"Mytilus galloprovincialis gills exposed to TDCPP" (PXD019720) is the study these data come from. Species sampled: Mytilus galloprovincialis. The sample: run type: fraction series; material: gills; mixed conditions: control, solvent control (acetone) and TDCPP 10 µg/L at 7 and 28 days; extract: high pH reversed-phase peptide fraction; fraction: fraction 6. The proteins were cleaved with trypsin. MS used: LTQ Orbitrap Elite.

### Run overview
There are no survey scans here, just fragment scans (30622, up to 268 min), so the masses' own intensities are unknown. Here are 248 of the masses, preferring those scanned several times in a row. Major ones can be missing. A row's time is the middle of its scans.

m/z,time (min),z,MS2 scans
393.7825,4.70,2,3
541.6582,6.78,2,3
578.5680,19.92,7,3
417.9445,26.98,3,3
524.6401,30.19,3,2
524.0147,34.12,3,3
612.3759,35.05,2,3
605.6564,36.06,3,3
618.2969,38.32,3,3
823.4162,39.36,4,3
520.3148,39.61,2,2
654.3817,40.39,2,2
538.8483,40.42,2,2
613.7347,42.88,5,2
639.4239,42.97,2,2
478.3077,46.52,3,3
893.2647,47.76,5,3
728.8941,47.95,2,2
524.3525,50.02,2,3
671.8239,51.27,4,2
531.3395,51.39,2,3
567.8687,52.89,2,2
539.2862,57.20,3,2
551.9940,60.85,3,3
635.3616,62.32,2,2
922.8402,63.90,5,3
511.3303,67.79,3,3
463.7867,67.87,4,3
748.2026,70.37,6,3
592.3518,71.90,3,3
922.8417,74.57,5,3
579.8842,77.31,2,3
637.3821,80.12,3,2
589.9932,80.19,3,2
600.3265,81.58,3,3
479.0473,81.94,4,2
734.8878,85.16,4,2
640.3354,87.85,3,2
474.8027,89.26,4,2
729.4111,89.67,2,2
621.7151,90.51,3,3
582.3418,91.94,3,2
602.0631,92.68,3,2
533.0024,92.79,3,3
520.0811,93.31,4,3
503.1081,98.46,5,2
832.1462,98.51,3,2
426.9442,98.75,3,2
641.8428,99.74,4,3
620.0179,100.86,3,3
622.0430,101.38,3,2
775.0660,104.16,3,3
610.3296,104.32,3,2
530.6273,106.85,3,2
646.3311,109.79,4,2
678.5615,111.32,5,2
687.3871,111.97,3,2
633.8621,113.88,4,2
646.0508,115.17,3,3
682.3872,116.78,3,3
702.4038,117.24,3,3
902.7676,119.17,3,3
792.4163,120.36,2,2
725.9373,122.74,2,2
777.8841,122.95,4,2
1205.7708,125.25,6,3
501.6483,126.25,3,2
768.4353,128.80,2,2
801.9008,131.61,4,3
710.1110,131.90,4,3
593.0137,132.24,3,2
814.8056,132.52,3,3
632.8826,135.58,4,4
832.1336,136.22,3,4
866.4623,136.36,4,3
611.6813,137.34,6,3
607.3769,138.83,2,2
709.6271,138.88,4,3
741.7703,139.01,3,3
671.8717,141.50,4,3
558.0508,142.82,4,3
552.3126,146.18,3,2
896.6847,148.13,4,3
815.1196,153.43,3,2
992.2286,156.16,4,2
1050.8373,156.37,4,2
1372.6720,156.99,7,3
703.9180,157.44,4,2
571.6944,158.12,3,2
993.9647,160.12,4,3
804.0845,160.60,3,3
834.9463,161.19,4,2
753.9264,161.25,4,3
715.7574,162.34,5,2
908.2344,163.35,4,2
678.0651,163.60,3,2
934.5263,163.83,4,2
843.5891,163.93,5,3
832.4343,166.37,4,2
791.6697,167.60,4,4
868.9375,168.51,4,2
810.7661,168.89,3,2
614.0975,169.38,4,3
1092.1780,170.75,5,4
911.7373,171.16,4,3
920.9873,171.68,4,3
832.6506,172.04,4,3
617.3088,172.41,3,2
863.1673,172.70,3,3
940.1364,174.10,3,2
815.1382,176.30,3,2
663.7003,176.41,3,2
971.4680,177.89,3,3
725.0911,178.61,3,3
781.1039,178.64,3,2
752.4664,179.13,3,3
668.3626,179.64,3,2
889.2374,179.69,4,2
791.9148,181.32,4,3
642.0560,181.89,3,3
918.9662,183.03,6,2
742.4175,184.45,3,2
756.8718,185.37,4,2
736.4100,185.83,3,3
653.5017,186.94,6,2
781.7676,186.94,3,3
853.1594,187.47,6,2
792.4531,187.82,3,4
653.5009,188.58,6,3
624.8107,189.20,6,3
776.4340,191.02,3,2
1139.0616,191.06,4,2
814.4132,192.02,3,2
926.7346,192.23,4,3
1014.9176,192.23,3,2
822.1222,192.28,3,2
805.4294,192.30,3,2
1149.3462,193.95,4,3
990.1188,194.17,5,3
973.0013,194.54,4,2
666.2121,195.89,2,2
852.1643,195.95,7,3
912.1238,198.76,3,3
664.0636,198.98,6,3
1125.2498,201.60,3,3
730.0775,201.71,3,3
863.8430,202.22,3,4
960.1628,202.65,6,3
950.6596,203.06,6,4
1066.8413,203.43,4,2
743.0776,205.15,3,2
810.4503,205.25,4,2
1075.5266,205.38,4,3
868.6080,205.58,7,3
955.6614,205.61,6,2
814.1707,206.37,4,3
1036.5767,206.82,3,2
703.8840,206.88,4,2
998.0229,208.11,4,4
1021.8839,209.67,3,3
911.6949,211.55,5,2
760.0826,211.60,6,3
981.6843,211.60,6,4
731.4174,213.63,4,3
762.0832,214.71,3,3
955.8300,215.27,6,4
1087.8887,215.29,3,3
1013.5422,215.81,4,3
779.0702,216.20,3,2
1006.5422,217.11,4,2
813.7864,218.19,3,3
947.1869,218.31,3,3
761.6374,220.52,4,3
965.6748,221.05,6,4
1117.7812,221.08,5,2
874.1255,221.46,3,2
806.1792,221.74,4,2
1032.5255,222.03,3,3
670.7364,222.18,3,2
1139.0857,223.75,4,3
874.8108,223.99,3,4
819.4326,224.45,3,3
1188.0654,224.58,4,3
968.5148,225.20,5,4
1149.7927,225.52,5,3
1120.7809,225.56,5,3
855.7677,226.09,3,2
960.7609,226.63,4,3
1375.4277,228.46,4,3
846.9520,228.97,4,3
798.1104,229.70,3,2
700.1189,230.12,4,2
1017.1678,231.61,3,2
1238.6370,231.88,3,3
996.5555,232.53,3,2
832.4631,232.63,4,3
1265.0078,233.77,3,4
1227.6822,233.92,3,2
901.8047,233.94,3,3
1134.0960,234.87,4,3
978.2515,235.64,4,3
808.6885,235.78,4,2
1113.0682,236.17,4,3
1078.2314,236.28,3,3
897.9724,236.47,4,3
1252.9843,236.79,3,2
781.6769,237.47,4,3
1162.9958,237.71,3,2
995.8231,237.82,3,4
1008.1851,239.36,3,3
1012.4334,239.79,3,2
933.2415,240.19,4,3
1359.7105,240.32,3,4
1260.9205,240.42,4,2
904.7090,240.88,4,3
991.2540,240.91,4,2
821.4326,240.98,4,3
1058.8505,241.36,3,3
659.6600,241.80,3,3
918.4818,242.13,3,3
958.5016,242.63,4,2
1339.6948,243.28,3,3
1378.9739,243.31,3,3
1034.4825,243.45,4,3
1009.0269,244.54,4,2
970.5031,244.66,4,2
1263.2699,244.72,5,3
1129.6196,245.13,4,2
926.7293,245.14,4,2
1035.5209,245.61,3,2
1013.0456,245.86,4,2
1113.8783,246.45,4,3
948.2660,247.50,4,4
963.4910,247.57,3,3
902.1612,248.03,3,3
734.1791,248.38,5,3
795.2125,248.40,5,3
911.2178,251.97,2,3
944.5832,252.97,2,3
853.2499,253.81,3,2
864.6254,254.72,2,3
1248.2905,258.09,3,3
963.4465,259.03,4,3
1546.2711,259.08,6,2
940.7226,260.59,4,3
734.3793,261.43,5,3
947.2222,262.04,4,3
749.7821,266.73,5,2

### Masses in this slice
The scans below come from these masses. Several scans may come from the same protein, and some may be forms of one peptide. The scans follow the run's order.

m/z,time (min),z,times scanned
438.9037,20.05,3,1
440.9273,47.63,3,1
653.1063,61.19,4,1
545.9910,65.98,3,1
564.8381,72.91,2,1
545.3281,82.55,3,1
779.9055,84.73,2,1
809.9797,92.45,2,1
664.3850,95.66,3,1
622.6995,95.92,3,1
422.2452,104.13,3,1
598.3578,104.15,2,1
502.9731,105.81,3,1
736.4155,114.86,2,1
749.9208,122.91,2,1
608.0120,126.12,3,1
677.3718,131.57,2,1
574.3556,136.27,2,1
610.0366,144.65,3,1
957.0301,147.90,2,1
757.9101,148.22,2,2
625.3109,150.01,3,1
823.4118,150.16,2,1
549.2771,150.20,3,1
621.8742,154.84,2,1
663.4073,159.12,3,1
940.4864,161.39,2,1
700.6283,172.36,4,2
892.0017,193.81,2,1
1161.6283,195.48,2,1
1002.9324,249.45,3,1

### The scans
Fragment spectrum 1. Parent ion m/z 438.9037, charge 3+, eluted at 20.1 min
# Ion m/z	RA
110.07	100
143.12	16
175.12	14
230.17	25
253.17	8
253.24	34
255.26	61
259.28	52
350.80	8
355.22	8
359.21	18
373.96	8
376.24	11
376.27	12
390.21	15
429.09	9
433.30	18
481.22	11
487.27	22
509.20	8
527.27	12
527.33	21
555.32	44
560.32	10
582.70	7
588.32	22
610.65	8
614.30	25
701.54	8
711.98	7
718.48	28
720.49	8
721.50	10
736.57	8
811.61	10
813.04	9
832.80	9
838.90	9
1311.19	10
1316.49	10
Peptide call: (+229.16)-EQTLSHSQR
Probability correct: 99%
Fragment matches: imm H = 110.07; y1 = 175.12; tag ion = 230.17; b1 = 359.21; y3 = 390.21; b2 = 487.27; y4 = 527.27; a3 = 560.32; b3 = 588.32; y5 = 614.30

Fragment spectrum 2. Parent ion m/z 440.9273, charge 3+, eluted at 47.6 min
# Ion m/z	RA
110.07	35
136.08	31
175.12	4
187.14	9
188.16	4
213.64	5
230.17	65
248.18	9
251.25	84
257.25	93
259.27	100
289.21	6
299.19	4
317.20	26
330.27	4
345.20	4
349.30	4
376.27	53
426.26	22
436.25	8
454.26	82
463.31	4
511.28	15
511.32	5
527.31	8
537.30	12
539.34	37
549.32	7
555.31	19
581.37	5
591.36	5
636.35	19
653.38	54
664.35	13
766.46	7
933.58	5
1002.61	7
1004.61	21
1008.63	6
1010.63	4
Peptide call: (+229.16)-SHTLNYK(+229.16)
Probability correct: 99%
Fragment matches: imm H = 110.07; imm Y = 136.08; tag ion = 230.17; a1 = 289.21; b1 = 317.20; y1 = 376.27; a2 = 426.26; b2-H2O = 436.25; b2 = 454.26; a3 = 527.31; b3-H2O = 537.30; y2 = 539.34; b3 = 555.31; y3-NH3 = 636.35; y3 = 653.38; y4 = 766.46

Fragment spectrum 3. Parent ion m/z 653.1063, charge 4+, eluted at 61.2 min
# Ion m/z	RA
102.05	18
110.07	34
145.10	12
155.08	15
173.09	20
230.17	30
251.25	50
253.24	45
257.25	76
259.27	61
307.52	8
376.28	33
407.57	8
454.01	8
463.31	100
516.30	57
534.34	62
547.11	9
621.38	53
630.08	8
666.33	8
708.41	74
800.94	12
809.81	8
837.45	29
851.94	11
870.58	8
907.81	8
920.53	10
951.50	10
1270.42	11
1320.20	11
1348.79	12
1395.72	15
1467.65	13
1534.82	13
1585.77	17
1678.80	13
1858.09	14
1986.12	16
Peptide call: (+229.16)-SAQHGQLRPLPGETAESSASK(+229.16)
Probability correct: 90%
Fragment matches: imm E = 102.05; imm H = 110.07; internal TA-CO = 145.10; internal PG = 155.08; internal TA = 173.09; tag ion = 230.17; y1 = 376.28; y2 = 463.31; b3 = 516.30; y3 = 534.34; y4 = 621.38; y5 = 708.41; b13 2+ = 800.94; y6 = 837.45; b16 2+ = 951.50

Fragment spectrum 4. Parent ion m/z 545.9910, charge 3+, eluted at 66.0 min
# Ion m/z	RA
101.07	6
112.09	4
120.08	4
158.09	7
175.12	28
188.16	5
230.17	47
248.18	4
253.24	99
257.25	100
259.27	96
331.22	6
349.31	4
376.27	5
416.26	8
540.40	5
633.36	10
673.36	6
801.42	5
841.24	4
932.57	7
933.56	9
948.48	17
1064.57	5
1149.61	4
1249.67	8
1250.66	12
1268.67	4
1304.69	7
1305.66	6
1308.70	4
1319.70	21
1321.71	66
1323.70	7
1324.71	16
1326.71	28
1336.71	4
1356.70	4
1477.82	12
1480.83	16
Peptide call: (+229.16)-TK(+229.16)FQQEQLR
Probability correct: 90%
Fragment matches: imm Q = 101.07; imm R-NH3 = 112.09; imm F = 120.08; y1-NH3 = 158.09; y1 = 175.12; tag ion = 230.17; b1 = 331.22; y3 = 416.26; y5 = 673.36; y6 = 801.42; y7 = 948.48

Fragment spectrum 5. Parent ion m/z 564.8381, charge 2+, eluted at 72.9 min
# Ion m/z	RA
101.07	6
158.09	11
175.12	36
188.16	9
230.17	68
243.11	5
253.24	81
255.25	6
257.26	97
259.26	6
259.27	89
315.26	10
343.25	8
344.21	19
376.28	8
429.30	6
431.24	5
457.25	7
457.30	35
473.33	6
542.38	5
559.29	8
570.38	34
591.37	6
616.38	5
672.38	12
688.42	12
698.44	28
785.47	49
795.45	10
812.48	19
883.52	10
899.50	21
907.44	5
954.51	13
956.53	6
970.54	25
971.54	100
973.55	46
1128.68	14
Peptide call: (+229.16)-NLLQNAAR
Probability correct: 99%
Fragment matches: imm Q = 101.07; y1-NH3 = 158.09; y1 = 175.12; tag ion = 230.17; b1 = 344.21; a2 = 429.30; y4 = 431.24; b2 = 457.30; a3 = 542.38; y5 = 559.29; b3 = 570.38; y6 = 672.38; b4 = 698.44; y7 = 785.47; b5-NH3 = 795.45; b5 = 812.48; b6 = 883.52; precursor = 1128.68

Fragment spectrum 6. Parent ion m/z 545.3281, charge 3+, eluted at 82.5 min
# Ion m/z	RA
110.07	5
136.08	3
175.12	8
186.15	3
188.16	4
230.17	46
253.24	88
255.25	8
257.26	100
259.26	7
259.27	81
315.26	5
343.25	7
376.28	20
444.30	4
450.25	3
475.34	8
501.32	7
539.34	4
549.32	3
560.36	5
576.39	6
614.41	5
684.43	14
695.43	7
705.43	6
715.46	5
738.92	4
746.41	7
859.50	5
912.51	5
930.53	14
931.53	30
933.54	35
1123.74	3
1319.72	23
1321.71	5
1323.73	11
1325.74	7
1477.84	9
Peptide call: (+229.16)-LTTRPMETVK(+229.16)
Probability correct: 99%
Fragment matches: tag ion = 230.17; a1 = 315.26; b1 = 343.25; y1 = 376.28; b2 = 444.30; y2 = 475.34; y3 = 576.39; b4-NH3 = 684.43; y4 = 705.43; b6-NH3 = 912.51

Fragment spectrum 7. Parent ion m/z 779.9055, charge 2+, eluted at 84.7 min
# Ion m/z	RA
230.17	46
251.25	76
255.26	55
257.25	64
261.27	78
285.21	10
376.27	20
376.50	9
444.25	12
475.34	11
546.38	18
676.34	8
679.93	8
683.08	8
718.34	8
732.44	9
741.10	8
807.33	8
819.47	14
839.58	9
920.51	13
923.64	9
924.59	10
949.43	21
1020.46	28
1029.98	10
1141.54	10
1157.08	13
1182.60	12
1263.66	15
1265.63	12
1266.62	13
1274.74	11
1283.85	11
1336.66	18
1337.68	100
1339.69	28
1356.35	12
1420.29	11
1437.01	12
Peptide call: (+229.16)-M(+15.99)MMTSGEAVK(+229.16)
Probability correct: 90%
Fragment matches: tag ion = 230.17; y1 = 376.27; b2-CH4SO = 444.25; y2 = 475.34; y3 = 546.38; b4-CH4SO = 676.34; y5 = 732.44; y6 = 819.47; y7 = 920.51; b7-CH4SO = 949.43; b8-CH4SO = 1020.46; y9 = 1182.60

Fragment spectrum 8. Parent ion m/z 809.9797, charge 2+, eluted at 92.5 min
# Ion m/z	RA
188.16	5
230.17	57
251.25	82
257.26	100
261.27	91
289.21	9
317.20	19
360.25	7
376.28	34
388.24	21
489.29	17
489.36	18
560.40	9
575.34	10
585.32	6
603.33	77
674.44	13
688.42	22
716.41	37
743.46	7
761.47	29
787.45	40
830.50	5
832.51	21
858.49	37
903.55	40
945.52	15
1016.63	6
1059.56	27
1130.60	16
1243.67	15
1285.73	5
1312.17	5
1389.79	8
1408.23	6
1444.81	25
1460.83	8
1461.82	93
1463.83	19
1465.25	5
Peptide call: (+229.16)-SATNIAASNALK(+229.16)
Probability correct: 99%
Fragment matches: tag ion = 230.17; a1 = 289.21; b1 = 317.20; a2 = 360.25; y1 = 376.28; b2 = 388.24; b3 = 489.29; y2 = 489.36; y3 = 560.40; a4 = 575.34; b4-H2O = 585.32; b4 = 603.33; y4 = 674.44; a5 = 688.42; b5 = 716.41; y5-H2O = 743.46; y5 = 761.47; b6 = 787.45; a7 = 830.50; y6 = 832.51; b7 = 858.49; y7 = 903.55; b8 = 945.52; y8 = 1016.63; b9 = 1059.56; b10 = 1130.60; b11 = 1243.67; y11-NH3 = 1285.73

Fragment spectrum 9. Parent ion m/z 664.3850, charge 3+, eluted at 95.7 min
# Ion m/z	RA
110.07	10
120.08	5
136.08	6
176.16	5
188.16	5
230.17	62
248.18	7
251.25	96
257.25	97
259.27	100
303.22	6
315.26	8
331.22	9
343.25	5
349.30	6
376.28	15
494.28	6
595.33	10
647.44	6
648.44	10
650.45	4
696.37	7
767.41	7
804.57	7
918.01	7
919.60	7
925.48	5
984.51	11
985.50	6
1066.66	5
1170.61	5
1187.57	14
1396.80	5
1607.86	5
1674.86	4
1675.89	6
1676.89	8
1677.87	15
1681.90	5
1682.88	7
Peptide call: (+229.16)-TYTTASAFDAK(+229.16)K(+229.16)
Probability correct: 99%
Fragment matches: imm F = 120.08; imm Y = 136.08; tag ion = 230.17; a1 = 303.22; b1 = 331.22; y1 = 376.28; b2 = 494.28; b3 = 595.33; b4 = 696.37; b5 = 767.41; y3 = 804.57; y4 = 919.60; b7 = 925.48; y5 = 1066.66; b9 = 1187.57; y9 = 1396.80

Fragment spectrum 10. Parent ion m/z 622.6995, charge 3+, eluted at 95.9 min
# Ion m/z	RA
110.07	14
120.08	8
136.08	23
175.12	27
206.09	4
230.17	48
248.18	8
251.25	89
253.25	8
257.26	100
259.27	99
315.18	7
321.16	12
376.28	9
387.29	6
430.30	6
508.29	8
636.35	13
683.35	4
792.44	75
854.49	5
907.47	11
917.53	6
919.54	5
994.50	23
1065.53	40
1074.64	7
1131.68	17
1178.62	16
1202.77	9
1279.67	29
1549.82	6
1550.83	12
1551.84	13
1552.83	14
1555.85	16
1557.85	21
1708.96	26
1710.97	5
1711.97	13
Peptide call: (+229.16)-K(+229.16)TIASDGVQGLYR
Probability correct: 99%
Fragment matches: imm Y = 136.08; y1 = 175.12; tag ion = 230.17; y2-NH3 = 321.16; y4 = 508.29; y5 = 636.35; y7 = 792.44; y8 = 907.47; y9 = 994.50; y10 = 1065.53; b7 = 1131.68; y11 = 1178.62; y12 = 1279.67

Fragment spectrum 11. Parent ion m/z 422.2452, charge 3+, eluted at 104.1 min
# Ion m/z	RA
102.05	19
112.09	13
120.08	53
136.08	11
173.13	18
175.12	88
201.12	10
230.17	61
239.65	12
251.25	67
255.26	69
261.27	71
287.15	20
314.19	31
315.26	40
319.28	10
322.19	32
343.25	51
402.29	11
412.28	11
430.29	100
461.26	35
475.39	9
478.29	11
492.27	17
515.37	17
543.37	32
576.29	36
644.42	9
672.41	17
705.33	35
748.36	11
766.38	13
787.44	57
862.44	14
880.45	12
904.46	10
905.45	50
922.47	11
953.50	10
Peptide call: (+229.16)-ISLEDFRR
Probability correct: 99%
Fragment matches: imm E = 102.05; imm R-NH3 = 112.09; imm F = 120.08; internal SL-CO = 173.13; y1 = 175.12; internal SL = 201.12; tag ion = 230.17; y3 2+ = 239.65; y2-NH3 = 314.19; a1 = 315.26; b1 = 343.25; a2 = 402.29; b2-H2O = 412.28; b2 = 430.29; y3-NH3 = 461.26; y3 = 478.29; a3 = 515.37; b3 = 543.37; y4-NH3 = 576.29; a4 = 644.42; b4 = 672.41; y5-NH3 = 705.33; b5 = 787.44; y7-H2O = 904.46; y7-NH3 = 905.45; y7 = 922.47

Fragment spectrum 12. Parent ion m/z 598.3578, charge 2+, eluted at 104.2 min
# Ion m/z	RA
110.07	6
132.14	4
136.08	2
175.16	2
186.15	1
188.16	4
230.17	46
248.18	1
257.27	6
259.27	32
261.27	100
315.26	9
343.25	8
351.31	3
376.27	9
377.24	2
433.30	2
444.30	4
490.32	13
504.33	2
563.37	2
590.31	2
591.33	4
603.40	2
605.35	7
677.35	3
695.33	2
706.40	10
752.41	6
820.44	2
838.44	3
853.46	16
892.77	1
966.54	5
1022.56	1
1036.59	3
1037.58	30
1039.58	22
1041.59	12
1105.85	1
Peptide call: (+229.16)-ITFDGGK(+229.16)
Probability correct: 95%
Fragment matches: tag ion = 230.17; a1 = 315.26; b1 = 343.25; y1 = 376.27; y2 = 433.30; b2 = 444.30; y3 = 490.32; a3 = 563.37; y4 = 605.35; b4 = 706.40; y5 = 752.41; b6 = 820.44; y6 = 853.46

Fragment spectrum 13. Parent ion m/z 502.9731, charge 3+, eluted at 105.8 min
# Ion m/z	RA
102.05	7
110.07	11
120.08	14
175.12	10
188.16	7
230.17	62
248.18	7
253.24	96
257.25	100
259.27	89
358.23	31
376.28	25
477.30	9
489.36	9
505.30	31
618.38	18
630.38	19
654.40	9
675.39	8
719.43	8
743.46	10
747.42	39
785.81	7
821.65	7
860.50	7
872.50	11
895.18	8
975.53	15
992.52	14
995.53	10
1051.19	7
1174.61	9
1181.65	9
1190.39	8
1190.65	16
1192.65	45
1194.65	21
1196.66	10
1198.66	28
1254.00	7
Peptide call: (+229.16)-QFLELDRK(+229.16)
Probability correct: 99%
Fragment matches: imm E = 102.05; imm F = 120.08; tag ion = 230.17; b1 = 358.23; y1 = 376.28; a2 = 477.30; b2 = 505.30; b3 = 618.38; y3-NH3 = 630.38; a4 = 719.43; y4-NH3 = 743.46; b4 = 747.42; b5 = 860.50; y5-NH3 = 872.50; b6 = 975.53

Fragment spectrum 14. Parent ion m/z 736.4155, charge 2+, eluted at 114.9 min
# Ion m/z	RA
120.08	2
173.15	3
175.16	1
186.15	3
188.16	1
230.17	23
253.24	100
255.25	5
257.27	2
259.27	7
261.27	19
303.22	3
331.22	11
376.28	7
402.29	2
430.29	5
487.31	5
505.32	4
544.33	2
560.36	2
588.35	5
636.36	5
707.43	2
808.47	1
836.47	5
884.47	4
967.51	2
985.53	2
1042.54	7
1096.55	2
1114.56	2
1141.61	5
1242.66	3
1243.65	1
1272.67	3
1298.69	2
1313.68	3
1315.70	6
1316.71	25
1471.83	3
Peptide call: (+229.16)-TVGTFTMEK(+229.16)
Probability correct: 99%
Fragment matches: imm F = 120.08; tag ion = 230.17; a1 = 303.22; b1 = 331.22; y1 = 376.28; a2 = 402.29; b2 = 430.29; b3 = 487.31; y2 = 505.32; a4 = 560.36; b4 = 588.35; y3 = 636.36; a6 = 808.47; b6 = 836.47; y5 = 884.47; b7 = 967.51; y6 = 985.53; y7 = 1042.54; b8 = 1096.55; y8 = 1141.61; precursor = 1471.83

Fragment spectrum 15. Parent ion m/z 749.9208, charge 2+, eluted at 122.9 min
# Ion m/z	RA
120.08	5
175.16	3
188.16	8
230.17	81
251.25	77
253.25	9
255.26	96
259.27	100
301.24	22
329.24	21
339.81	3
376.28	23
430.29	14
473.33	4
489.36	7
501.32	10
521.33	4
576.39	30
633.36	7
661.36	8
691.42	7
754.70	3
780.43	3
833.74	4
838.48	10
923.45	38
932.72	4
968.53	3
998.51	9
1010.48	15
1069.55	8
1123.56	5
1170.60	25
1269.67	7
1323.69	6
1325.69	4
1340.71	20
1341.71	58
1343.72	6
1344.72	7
Peptide call: (+229.16)-VTAC(+57.02)FDSIK(+229.16)
Probability correct: 99%
Fragment matches: imm F = 120.08; tag ion = 230.17; a1 = 301.24; b1 = 329.24; y1 = 376.28; b2 = 430.29; a3 = 473.33; y2 = 489.36; b3 = 501.32; y3 = 576.39; a4 = 633.36; b4 = 661.36; y4 = 691.42; y5 = 838.48; b6 = 923.45; y6 = 998.51; b7 = 1010.48; y7 = 1069.55; b8 = 1123.56; y8 = 1170.60

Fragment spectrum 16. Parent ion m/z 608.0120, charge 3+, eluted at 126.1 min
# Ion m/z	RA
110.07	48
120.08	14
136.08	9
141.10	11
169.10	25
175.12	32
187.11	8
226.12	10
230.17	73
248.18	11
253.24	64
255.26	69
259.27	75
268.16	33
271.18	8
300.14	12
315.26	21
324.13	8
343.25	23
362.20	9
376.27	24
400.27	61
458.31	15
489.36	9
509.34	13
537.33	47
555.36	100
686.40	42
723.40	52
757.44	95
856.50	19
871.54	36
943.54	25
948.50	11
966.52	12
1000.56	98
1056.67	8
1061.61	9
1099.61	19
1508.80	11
Peptide call: (+229.16)-IGHADVGSVAMPAVLR
Probability correct: 99%
Fragment matches: imm H = 110.07; internal PA-CO = 141.10; internal PA = 169.10; y1 = 175.12; internal SV = 187.11; tag ion = 230.17; internal PAV = 268.16; y2-NH3 = 271.18; internal AMP = 300.14; a1 = 315.26; internal HAD = 324.13; b1 = 343.25; b5 2+ = 362.20; b2 = 400.27; y4 = 458.31; a3 = 509.34; b3 = 537.33; y5 = 555.36; y6 = 686.40; b5 = 723.40; y7 = 757.44; y8 = 856.50; y9 = 943.54; b8-H2O = 948.50; b8 = 966.52; y10 = 1000.56

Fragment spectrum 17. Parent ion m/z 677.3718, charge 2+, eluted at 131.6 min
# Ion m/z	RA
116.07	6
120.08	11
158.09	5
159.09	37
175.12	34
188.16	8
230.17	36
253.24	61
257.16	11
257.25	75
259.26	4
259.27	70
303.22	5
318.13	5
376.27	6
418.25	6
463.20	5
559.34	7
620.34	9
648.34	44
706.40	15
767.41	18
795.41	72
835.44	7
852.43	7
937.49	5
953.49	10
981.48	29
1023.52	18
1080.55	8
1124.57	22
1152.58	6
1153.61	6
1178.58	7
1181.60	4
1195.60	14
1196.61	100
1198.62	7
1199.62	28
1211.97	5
Peptide call: (+229.16)-TSTEFWVVR
Probability correct: 99%
Fragment matches: imm F = 120.08; y1-NH3 = 158.09; imm W = 159.09; y1 = 175.12; tag ion = 230.17; y2-NH3 = 257.16; a1 = 303.22; internal STE = 318.13; b2 = 418.25; internal EFW = 463.20; y4 = 559.34; a4 = 620.34; b4 = 648.34; y5 = 706.40; a5 = 767.41; b5 = 795.41; y6 = 835.44; a6 = 953.49; b6 = 981.48; y8 = 1023.52; b7 = 1080.55

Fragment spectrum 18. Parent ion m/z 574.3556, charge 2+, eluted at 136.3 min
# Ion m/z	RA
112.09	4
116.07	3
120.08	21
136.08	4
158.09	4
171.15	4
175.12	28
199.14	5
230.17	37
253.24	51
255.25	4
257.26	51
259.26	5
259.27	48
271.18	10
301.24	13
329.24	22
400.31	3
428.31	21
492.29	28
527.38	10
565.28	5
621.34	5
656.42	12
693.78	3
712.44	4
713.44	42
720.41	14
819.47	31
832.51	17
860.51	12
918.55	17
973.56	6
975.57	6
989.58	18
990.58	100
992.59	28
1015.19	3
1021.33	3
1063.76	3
Peptide call: (+229.16)-VVVEGFLR
Probability correct: 99%
Fragment matches: imm R-NH3 = 112.09; imm F = 120.08; y1-NH3 = 158.09; y1 = 175.12; tag ion = 230.17; y2-NH3 = 271.18; a1 = 301.24; b1 = 329.24; a2 = 400.31; b2 = 428.31; y4 = 492.29; b3 = 527.38; y5 = 621.34; b4 = 656.42; b5 = 713.44; y6 = 720.41; y7 = 819.47; a6 = 832.51; b6 = 860.51

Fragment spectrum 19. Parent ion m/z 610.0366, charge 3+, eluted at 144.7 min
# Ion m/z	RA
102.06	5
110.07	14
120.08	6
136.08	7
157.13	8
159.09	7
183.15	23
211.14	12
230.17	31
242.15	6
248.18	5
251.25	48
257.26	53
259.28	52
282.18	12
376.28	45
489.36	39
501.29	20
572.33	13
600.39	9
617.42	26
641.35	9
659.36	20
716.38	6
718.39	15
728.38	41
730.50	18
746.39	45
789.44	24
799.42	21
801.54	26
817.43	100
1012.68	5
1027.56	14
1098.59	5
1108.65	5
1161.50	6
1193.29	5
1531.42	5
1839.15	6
Peptide call: (+229.16)-GVDASSAPIALQLK(+229.16)
Probability correct: 99%
Fragment matches: internal PI-CO = 183.15; internal PI = 211.14; tag ion = 230.17; internal LQ = 242.15; internal API = 282.18; y1 = 376.28; y2 = 489.36; b3 = 501.29; b4 = 572.33; y3-NH3 = 600.39; y3 = 617.42; b5-H2O = 641.35; b5 = 659.36; a6 = 718.39; b6-H2O = 728.38; y4 = 730.50; b6 = 746.39; a7 = 789.44; b7-H2O = 799.42; y5 = 801.54; b7 = 817.43; b9 = 1027.56

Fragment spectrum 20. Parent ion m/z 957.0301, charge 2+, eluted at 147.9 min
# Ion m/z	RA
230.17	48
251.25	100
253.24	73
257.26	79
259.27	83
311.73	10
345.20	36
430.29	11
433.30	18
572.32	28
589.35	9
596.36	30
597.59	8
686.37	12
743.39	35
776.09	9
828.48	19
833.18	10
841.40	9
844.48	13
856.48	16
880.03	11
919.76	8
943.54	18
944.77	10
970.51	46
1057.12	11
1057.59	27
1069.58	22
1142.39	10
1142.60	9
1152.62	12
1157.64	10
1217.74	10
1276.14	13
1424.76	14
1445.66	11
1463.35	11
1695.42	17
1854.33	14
Peptide call: (+229.16)-DLNNGINVTFYGK(+229.16)
Probability correct: 99%
Fragment matches: tag ion = 230.17; b1 = 345.20; a2 = 430.29; y2 = 433.30; b3 = 572.32; y3 = 596.36; b4 = 686.37; b5 = 743.39; a6 = 828.48; y5 = 844.48; b6 = 856.48; y6 = 943.54; b7 = 970.51; y7 = 1057.59; b8 = 1069.58; b9-H2O = 1152.62

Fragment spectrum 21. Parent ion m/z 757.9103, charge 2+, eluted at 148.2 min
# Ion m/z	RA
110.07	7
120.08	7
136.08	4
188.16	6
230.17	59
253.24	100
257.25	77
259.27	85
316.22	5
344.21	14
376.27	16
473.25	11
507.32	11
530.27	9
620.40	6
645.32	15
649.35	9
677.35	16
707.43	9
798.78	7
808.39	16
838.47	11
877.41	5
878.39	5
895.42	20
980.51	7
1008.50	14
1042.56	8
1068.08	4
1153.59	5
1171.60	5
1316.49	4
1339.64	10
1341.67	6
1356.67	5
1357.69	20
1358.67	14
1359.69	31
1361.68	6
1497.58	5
Peptide call: (+229.16)-NEGFMSLMK(+229.16)
Probability correct: 99%
Fragment matches: imm F = 120.08; tag ion = 230.17; a1 = 316.22; b1 = 344.21; y1 = 376.27; b2 = 473.25; y2 = 507.32; b3 = 530.27; y3 = 620.40; a4 = 649.35; b4 = 677.35; y4 = 707.43; b5 = 808.39; y5 = 838.47; b6-H2O = 877.41; b6-NH3 = 878.39; b6 = 895.42; a7 = 980.51; b7 = 1008.50; y7 = 1042.56; y8-H2O = 1153.59; y8 = 1171.60

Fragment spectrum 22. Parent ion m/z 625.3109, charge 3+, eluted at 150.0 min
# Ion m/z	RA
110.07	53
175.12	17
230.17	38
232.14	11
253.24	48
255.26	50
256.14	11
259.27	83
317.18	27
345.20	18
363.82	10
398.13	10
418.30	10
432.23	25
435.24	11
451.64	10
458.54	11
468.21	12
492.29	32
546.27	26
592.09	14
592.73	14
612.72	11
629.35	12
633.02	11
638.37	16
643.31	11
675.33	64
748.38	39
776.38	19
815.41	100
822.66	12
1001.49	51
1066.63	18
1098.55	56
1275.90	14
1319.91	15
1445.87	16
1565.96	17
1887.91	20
Peptide call: (+229.16)-N(+0.98)SWGTPWGEHGFLR
Probability correct: 99%
Fragment matches: imm H = 110.07; y1 = 175.12; tag ion = 230.17; b1 = 345.20; b2 = 432.23; y4 = 492.29; y5 = 629.35; b4 = 675.33; a5 = 748.38; b5 = 776.38; y7 = 815.41; y8 = 1001.49; y9 = 1098.55

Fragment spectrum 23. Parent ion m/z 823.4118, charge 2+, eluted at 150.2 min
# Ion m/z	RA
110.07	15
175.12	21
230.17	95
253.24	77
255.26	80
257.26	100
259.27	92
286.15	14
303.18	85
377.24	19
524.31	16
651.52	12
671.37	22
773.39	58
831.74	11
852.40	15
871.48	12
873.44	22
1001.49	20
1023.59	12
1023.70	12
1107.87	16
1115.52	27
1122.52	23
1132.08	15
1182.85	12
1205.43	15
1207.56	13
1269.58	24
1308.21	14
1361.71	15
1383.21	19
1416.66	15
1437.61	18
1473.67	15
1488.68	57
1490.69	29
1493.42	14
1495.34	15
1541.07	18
Peptide call: (+229.16)-FFFSDQNIDQR
Probability correct: 99%
Fragment matches: y1 = 175.12; tag ion = 230.17; y2-NH3 = 286.15; y2 = 303.18; b1 = 377.24; b2 = 524.31; b3 = 671.37; y6 = 773.39; b5 = 873.44; b6 = 1001.49; b7 = 1115.52; y9 = 1122.52; y10 = 1269.58

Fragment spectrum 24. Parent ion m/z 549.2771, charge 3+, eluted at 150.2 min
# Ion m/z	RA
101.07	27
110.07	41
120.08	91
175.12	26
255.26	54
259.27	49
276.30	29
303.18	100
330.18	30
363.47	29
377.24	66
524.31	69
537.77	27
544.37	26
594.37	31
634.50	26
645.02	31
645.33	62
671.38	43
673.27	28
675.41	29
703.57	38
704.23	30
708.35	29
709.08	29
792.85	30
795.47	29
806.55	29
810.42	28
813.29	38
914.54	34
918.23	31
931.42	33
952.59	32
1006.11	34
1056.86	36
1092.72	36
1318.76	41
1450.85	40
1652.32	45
The same neutral mass as scan 23, in a different charge state and at about the same time. Recurring here: that scan's b1, b2, b3, y1 and y2.
Peptide call: (+229.16)-FFFSDQNIDQR
Probability correct: 99%
Fragment matches: imm Q = 101.07; imm F = 120.08; y1 = 175.12; y2 = 303.18; b1 = 377.24; b2 = 524.31; y5 = 645.33; b3 = 671.38

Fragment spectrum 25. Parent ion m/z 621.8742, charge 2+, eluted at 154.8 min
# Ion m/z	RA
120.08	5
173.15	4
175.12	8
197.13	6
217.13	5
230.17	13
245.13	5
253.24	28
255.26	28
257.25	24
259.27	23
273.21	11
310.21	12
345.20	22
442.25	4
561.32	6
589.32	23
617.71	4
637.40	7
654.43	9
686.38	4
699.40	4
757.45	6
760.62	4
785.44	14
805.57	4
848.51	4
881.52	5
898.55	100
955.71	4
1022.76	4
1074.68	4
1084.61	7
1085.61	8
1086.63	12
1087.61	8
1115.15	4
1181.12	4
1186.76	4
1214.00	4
Peptide call: (+229.16)-DPFPVLIGR
Probability correct: 99%
Fragment matches: imm F = 120.08; y1 = 175.12; internal PV = 197.13; internal PF-CO = 217.13; tag ion = 230.17; internal PF = 245.13; internal PVL = 310.21; b1 = 345.20; b2 = 442.25; a3 = 561.32; b3 = 589.32; y6-NH3 = 637.40; y6 = 654.43; b4 = 686.38; a5 = 757.45; b5 = 785.44; y8-NH3 = 881.52; y8 = 898.55

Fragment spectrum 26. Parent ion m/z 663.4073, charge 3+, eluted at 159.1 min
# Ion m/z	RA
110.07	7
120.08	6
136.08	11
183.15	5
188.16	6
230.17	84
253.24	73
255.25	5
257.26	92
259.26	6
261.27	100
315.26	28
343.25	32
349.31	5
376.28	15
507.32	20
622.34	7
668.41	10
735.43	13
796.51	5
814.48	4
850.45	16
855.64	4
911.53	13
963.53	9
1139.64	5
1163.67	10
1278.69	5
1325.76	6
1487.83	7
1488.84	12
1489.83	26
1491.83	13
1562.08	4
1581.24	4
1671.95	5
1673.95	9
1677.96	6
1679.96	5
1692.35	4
Peptide call: (+229.16)-LPIDK(+229.16)LDIDMK(+229.16)
Probability correct: 99%
Fragment matches: tag ion = 230.17; a1 = 315.26; b1 = 343.25; y1 = 376.28; y2 = 507.32; y3 = 622.34; b4 = 668.41; y4 = 735.43; internal PIDK(+229.16)L = 796.51; y10-H2O 2+ = 814.48; y5 = 850.45; y6 = 963.53

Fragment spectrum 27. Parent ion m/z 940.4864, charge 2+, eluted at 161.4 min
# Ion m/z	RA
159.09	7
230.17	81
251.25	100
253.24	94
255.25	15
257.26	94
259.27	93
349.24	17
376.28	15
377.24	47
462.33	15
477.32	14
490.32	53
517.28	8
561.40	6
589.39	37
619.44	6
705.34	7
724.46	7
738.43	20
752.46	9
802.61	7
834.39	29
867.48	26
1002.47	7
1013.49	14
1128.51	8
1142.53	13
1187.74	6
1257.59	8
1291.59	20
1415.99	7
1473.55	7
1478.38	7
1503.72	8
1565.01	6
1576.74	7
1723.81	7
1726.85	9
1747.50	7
Peptide call: (+229.16)-FLVYDC(+57.02)DNFTK(+229.16)
Probability correct: 99%
Fragment matches: tag ion = 230.17; a1 = 349.24; y1 = 376.28; b1 = 377.24; a2 = 462.33; y2 = 477.32; b2 = 490.32; a3 = 561.40; b3 = 589.39; a4 = 724.46; y4 = 738.43; b4 = 752.46; b5 = 867.48; y6 = 1013.49; y7 = 1128.51; b7 = 1142.53; y8 = 1291.59; y10 = 1503.72

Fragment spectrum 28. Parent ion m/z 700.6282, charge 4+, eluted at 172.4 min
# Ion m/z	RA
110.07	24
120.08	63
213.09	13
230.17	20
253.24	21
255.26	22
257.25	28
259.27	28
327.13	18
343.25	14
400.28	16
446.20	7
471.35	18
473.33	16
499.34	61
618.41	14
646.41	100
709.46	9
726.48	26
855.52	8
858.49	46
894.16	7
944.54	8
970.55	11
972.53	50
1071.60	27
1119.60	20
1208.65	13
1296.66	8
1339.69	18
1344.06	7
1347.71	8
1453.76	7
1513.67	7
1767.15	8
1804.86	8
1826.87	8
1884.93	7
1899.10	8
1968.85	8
Peptide call: (+229.16)-IGVFPDNFVELMHTDEPRPK(+229.16)
Probability correct: 99%
Fragment matches: imm H = 110.07; imm F = 120.08; internal PD = 213.09; tag ion = 230.17; internal PDN = 327.13; b1 = 343.25; b2 = 400.28; a3 = 471.35; y2 = 473.33; b3 = 499.34; a4 = 618.41; b4 = 646.41; y4-NH3 = 709.46; y4 = 726.48; y5 = 855.52; b6 = 858.49; a7 = 944.54; y6 = 970.55; b7 = 972.53; y7 = 1071.60; b8 = 1119.60; y8 = 1208.65; y9 = 1339.69; b10 = 1347.71

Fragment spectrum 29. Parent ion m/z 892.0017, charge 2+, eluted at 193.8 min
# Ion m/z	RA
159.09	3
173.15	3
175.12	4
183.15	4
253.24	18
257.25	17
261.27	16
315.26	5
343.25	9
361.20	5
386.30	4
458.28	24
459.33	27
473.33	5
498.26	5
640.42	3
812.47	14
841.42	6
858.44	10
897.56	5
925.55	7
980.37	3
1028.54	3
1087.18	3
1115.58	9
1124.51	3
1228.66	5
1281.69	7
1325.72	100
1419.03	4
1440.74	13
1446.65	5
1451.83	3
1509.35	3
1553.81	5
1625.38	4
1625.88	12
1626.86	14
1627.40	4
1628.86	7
Peptide call: (+229.16)-IDPLSGIPLTGEWR
Probability correct: 99%
Fragment matches: imm W = 159.09; y1 = 175.12; a1 = 315.26; b1 = 343.25; y2 = 361.20; b2 = 458.28; internal PLTGE = 498.26; b6 = 812.47; y7-NH3 = 841.42; y7 = 858.44; a7 = 897.56; b7 = 925.55; y9 = 1028.54; y10 = 1115.58; y11 = 1228.66; y12 = 1325.72; y13 = 1440.74

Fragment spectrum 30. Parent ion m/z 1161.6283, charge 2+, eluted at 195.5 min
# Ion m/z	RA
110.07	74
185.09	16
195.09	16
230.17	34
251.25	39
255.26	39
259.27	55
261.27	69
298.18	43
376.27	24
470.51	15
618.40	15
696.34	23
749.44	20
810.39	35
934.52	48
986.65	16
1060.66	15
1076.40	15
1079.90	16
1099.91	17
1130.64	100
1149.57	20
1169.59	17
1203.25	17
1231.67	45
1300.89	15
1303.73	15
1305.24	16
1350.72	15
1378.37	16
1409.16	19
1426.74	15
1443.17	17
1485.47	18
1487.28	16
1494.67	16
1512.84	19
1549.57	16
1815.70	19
Peptide call: (+42.01)-AALFGHGNPLATPVGQMIEK(+229.16)
Probability correct: 99%
Fragment matches: imm H = 110.07; b2 = 185.09; internal GH = 195.09; tag ion = 230.17; b3 = 298.18; y1 = 376.27; y3 = 618.40; b7 = 696.34; y4 = 749.44; b8 = 810.39; y6 = 934.52; y8 = 1130.64; y9 = 1231.67; y12 = 1512.84

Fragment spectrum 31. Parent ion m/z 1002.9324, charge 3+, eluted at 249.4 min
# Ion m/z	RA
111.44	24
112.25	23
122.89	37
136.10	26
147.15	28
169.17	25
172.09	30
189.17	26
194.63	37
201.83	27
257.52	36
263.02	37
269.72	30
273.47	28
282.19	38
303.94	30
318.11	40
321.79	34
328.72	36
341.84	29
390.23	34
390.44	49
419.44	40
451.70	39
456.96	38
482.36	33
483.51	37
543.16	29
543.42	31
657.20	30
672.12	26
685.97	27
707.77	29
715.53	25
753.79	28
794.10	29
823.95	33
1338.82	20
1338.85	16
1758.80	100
Peptide call: no confident match

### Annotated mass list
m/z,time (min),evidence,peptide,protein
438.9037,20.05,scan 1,(+229.16)-EQTLSHSQR,Talin (A0A8B6F0P5)
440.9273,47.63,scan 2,(+229.16)-SHTLNYK(+229.16),EF-hand domain-containing protein 1 (A0A8B6DR40)
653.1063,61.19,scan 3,(+229.16)-SAQHGQLRPLPGETAESSASK(+229.16),Talin (A0A8B6F0P5)
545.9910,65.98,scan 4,(+229.16)-TK(+229.16)FQQEQLR,RIB43A-like with coiled-coils protein 2 (A0A8B6FBZ7)
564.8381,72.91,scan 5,(+229.16)-NLLQNAAR,Talin (A0A8B6F0P5)
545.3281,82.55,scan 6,(+229.16)-LTTRPMETVK(+229.16),EF-hand domain-containing protein 1 (A0A8B6DR40)
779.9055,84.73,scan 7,(+229.16)-M(+15.99)MMTSGEAVK(+229.16),ADP/ATP translocase (A0A8B6GV47)
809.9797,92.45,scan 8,(+229.16)-SATNIAASNALK(+229.16),Talin (A0A8B6F0P5)
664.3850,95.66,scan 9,(+229.16)-TYTTASAFDAK(+229.16)K(+229.16),EF-hand domain-containing protein 1 (A0A8B6DR40)
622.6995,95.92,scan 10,(+229.16)-K(+229.16)TIASDGVQGLYR,ADP/ATP translocase (A0A8B6GV47)
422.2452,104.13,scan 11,(+229.16)-ISLEDFRR,EF-hand domain-containing protein 1 (A0A8B6DR40)
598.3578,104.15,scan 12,(+229.16)-ITFDGGK(+229.16),Uncharacterized protein (A0A8B6BF74)
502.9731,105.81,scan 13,(+229.16)-QFLELDRK(+229.16),EF-hand domain-containing protein 1 (A0A8B6DR40)
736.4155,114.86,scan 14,(+229.16)-TVGTFTMEK(+229.16),Uncharacterized protein (A0A8B6BF74)
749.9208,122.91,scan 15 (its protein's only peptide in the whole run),(+229.16)-VTAC(+57.02)FDSIK(+229.16),Muscleblind (A0A8B6EUV7) (rests on one peptide)
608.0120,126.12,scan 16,(+229.16)-IGHADVGSVAMPAVLR,Talin (A0A8B6F0P5)
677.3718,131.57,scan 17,(+229.16)-TSTEFWVVR,cathepsin X (A0A8B6BG46)
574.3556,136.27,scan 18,(+229.16)-VVVEGFLR,Vitellogenin domain-containing protein (A0A8B6DJL7)
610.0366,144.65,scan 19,(+229.16)-GVDASSAPIALQLK(+229.16),Cadherin-like beta-sandwich-like domain-containing protein (A0A8B6DQ01)
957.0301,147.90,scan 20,(+229.16)-DLNNGINVTFYGK(+229.16),EF-hand domain-containing protein 1 (A0A8B6DR40)
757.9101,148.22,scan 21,(+229.16)-NEGFMSLMK(+229.16),ADP/ATP translocase (A0A8B6GV47)
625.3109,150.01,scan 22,(+229.16)-N(+0.98)SWGTPWGEHGFLR,cathepsin X (A0A8B6BG46)
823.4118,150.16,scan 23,(+229.16)-FFFSDQNIDQR,Talin (A0A8B6F0P5)
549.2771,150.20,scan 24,(+229.16)-FFFSDQNIDQR,Talin (A0A8B6F0P5)
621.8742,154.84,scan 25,(+229.16)-DPFPVLIGR,EF-hand domain-containing protein 1 (A0A8B6DR40)
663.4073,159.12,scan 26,(+229.16)-LPIDK(+229.16)LDIDMK(+229.16),Vitellogenin domain-containing protein (A0A8B6DJL7)
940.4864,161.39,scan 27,(+229.16)-FLVYDC(+57.02)DNFTK(+229.16),EF-hand domain-containing protein 1 (A0A8B6DR40)
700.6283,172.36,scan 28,(+229.16)-IGVFPDNFVELMHTDEPRPK(+229.16),CD2-associated protein (A0A8B6DVJ3)
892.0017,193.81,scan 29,(+229.16)-IDPLSGIPLTGEWR,Cadherin-like beta-sandwich-like domain-containing protein (A0A8B6DQ01)
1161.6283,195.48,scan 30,(+42.01)-AALFGHGNPLATPVGQMIEK(+229.16),VHS domain-containing protein (A0A8B6DJ40)
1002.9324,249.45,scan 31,unknown,-

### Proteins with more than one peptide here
- Scans 1, 3, 5, 8, 16, 23 and 24: 6 peptides of Talin (MGAL_10B081162, A0A8B6F0P5). These scans cover residues 200-210, 445-460, 500-508, 913-924, 1083-1103 and 1346-1353 of its 1510 residues.
- Scans 2, 6, 9, 11, 13, 20, 25 and 27: 8 peptides of EF-hand domain-containing protein 1 (MGAL_10B034900, A0A8B6DR40). These scans cover residues 1178-1184, 1317-1329, 1374-1393, 1438-1446, 1494-1504, 1687-1696 and 1782-1789 of its 1794 residues.
- Scans 7, 10 and 21: 3 peptides of ADP/ATP translocase (MGAL_10B012675, A0A8B6GV47). These scans cover residues 163-175, 237-246 and 260-268 of its 303 residues.
- Scans 12 and 14: 2 peptides of Uncharacterized protein (MGAL_10B077710, A0A8B6BF74). These scans cover residues 94-102 and 134-140 of its 228 residues.
- Scans 17 and 22: 2 peptides of cathepsin X (MGAL_10B003539, A0A8B6BG46). These scans cover residues 250-272 of its 305 residues.
- Scans 18 and 26: 2 peptides of Vitellogenin domain-containing protein (MGAL_10B068583, A0A8B6DJL7). These scans cover residues 1446-1453 and 1567-1577 of its 2009 residues.
- Scans 19 and 29: 2 peptides of Cadherin-like beta-sandwich-like domain-containing protein (MGAL_10B076900, A0A8B6DQ01). These scans cover residues 242-255 and 444-457 of its 1095 residues.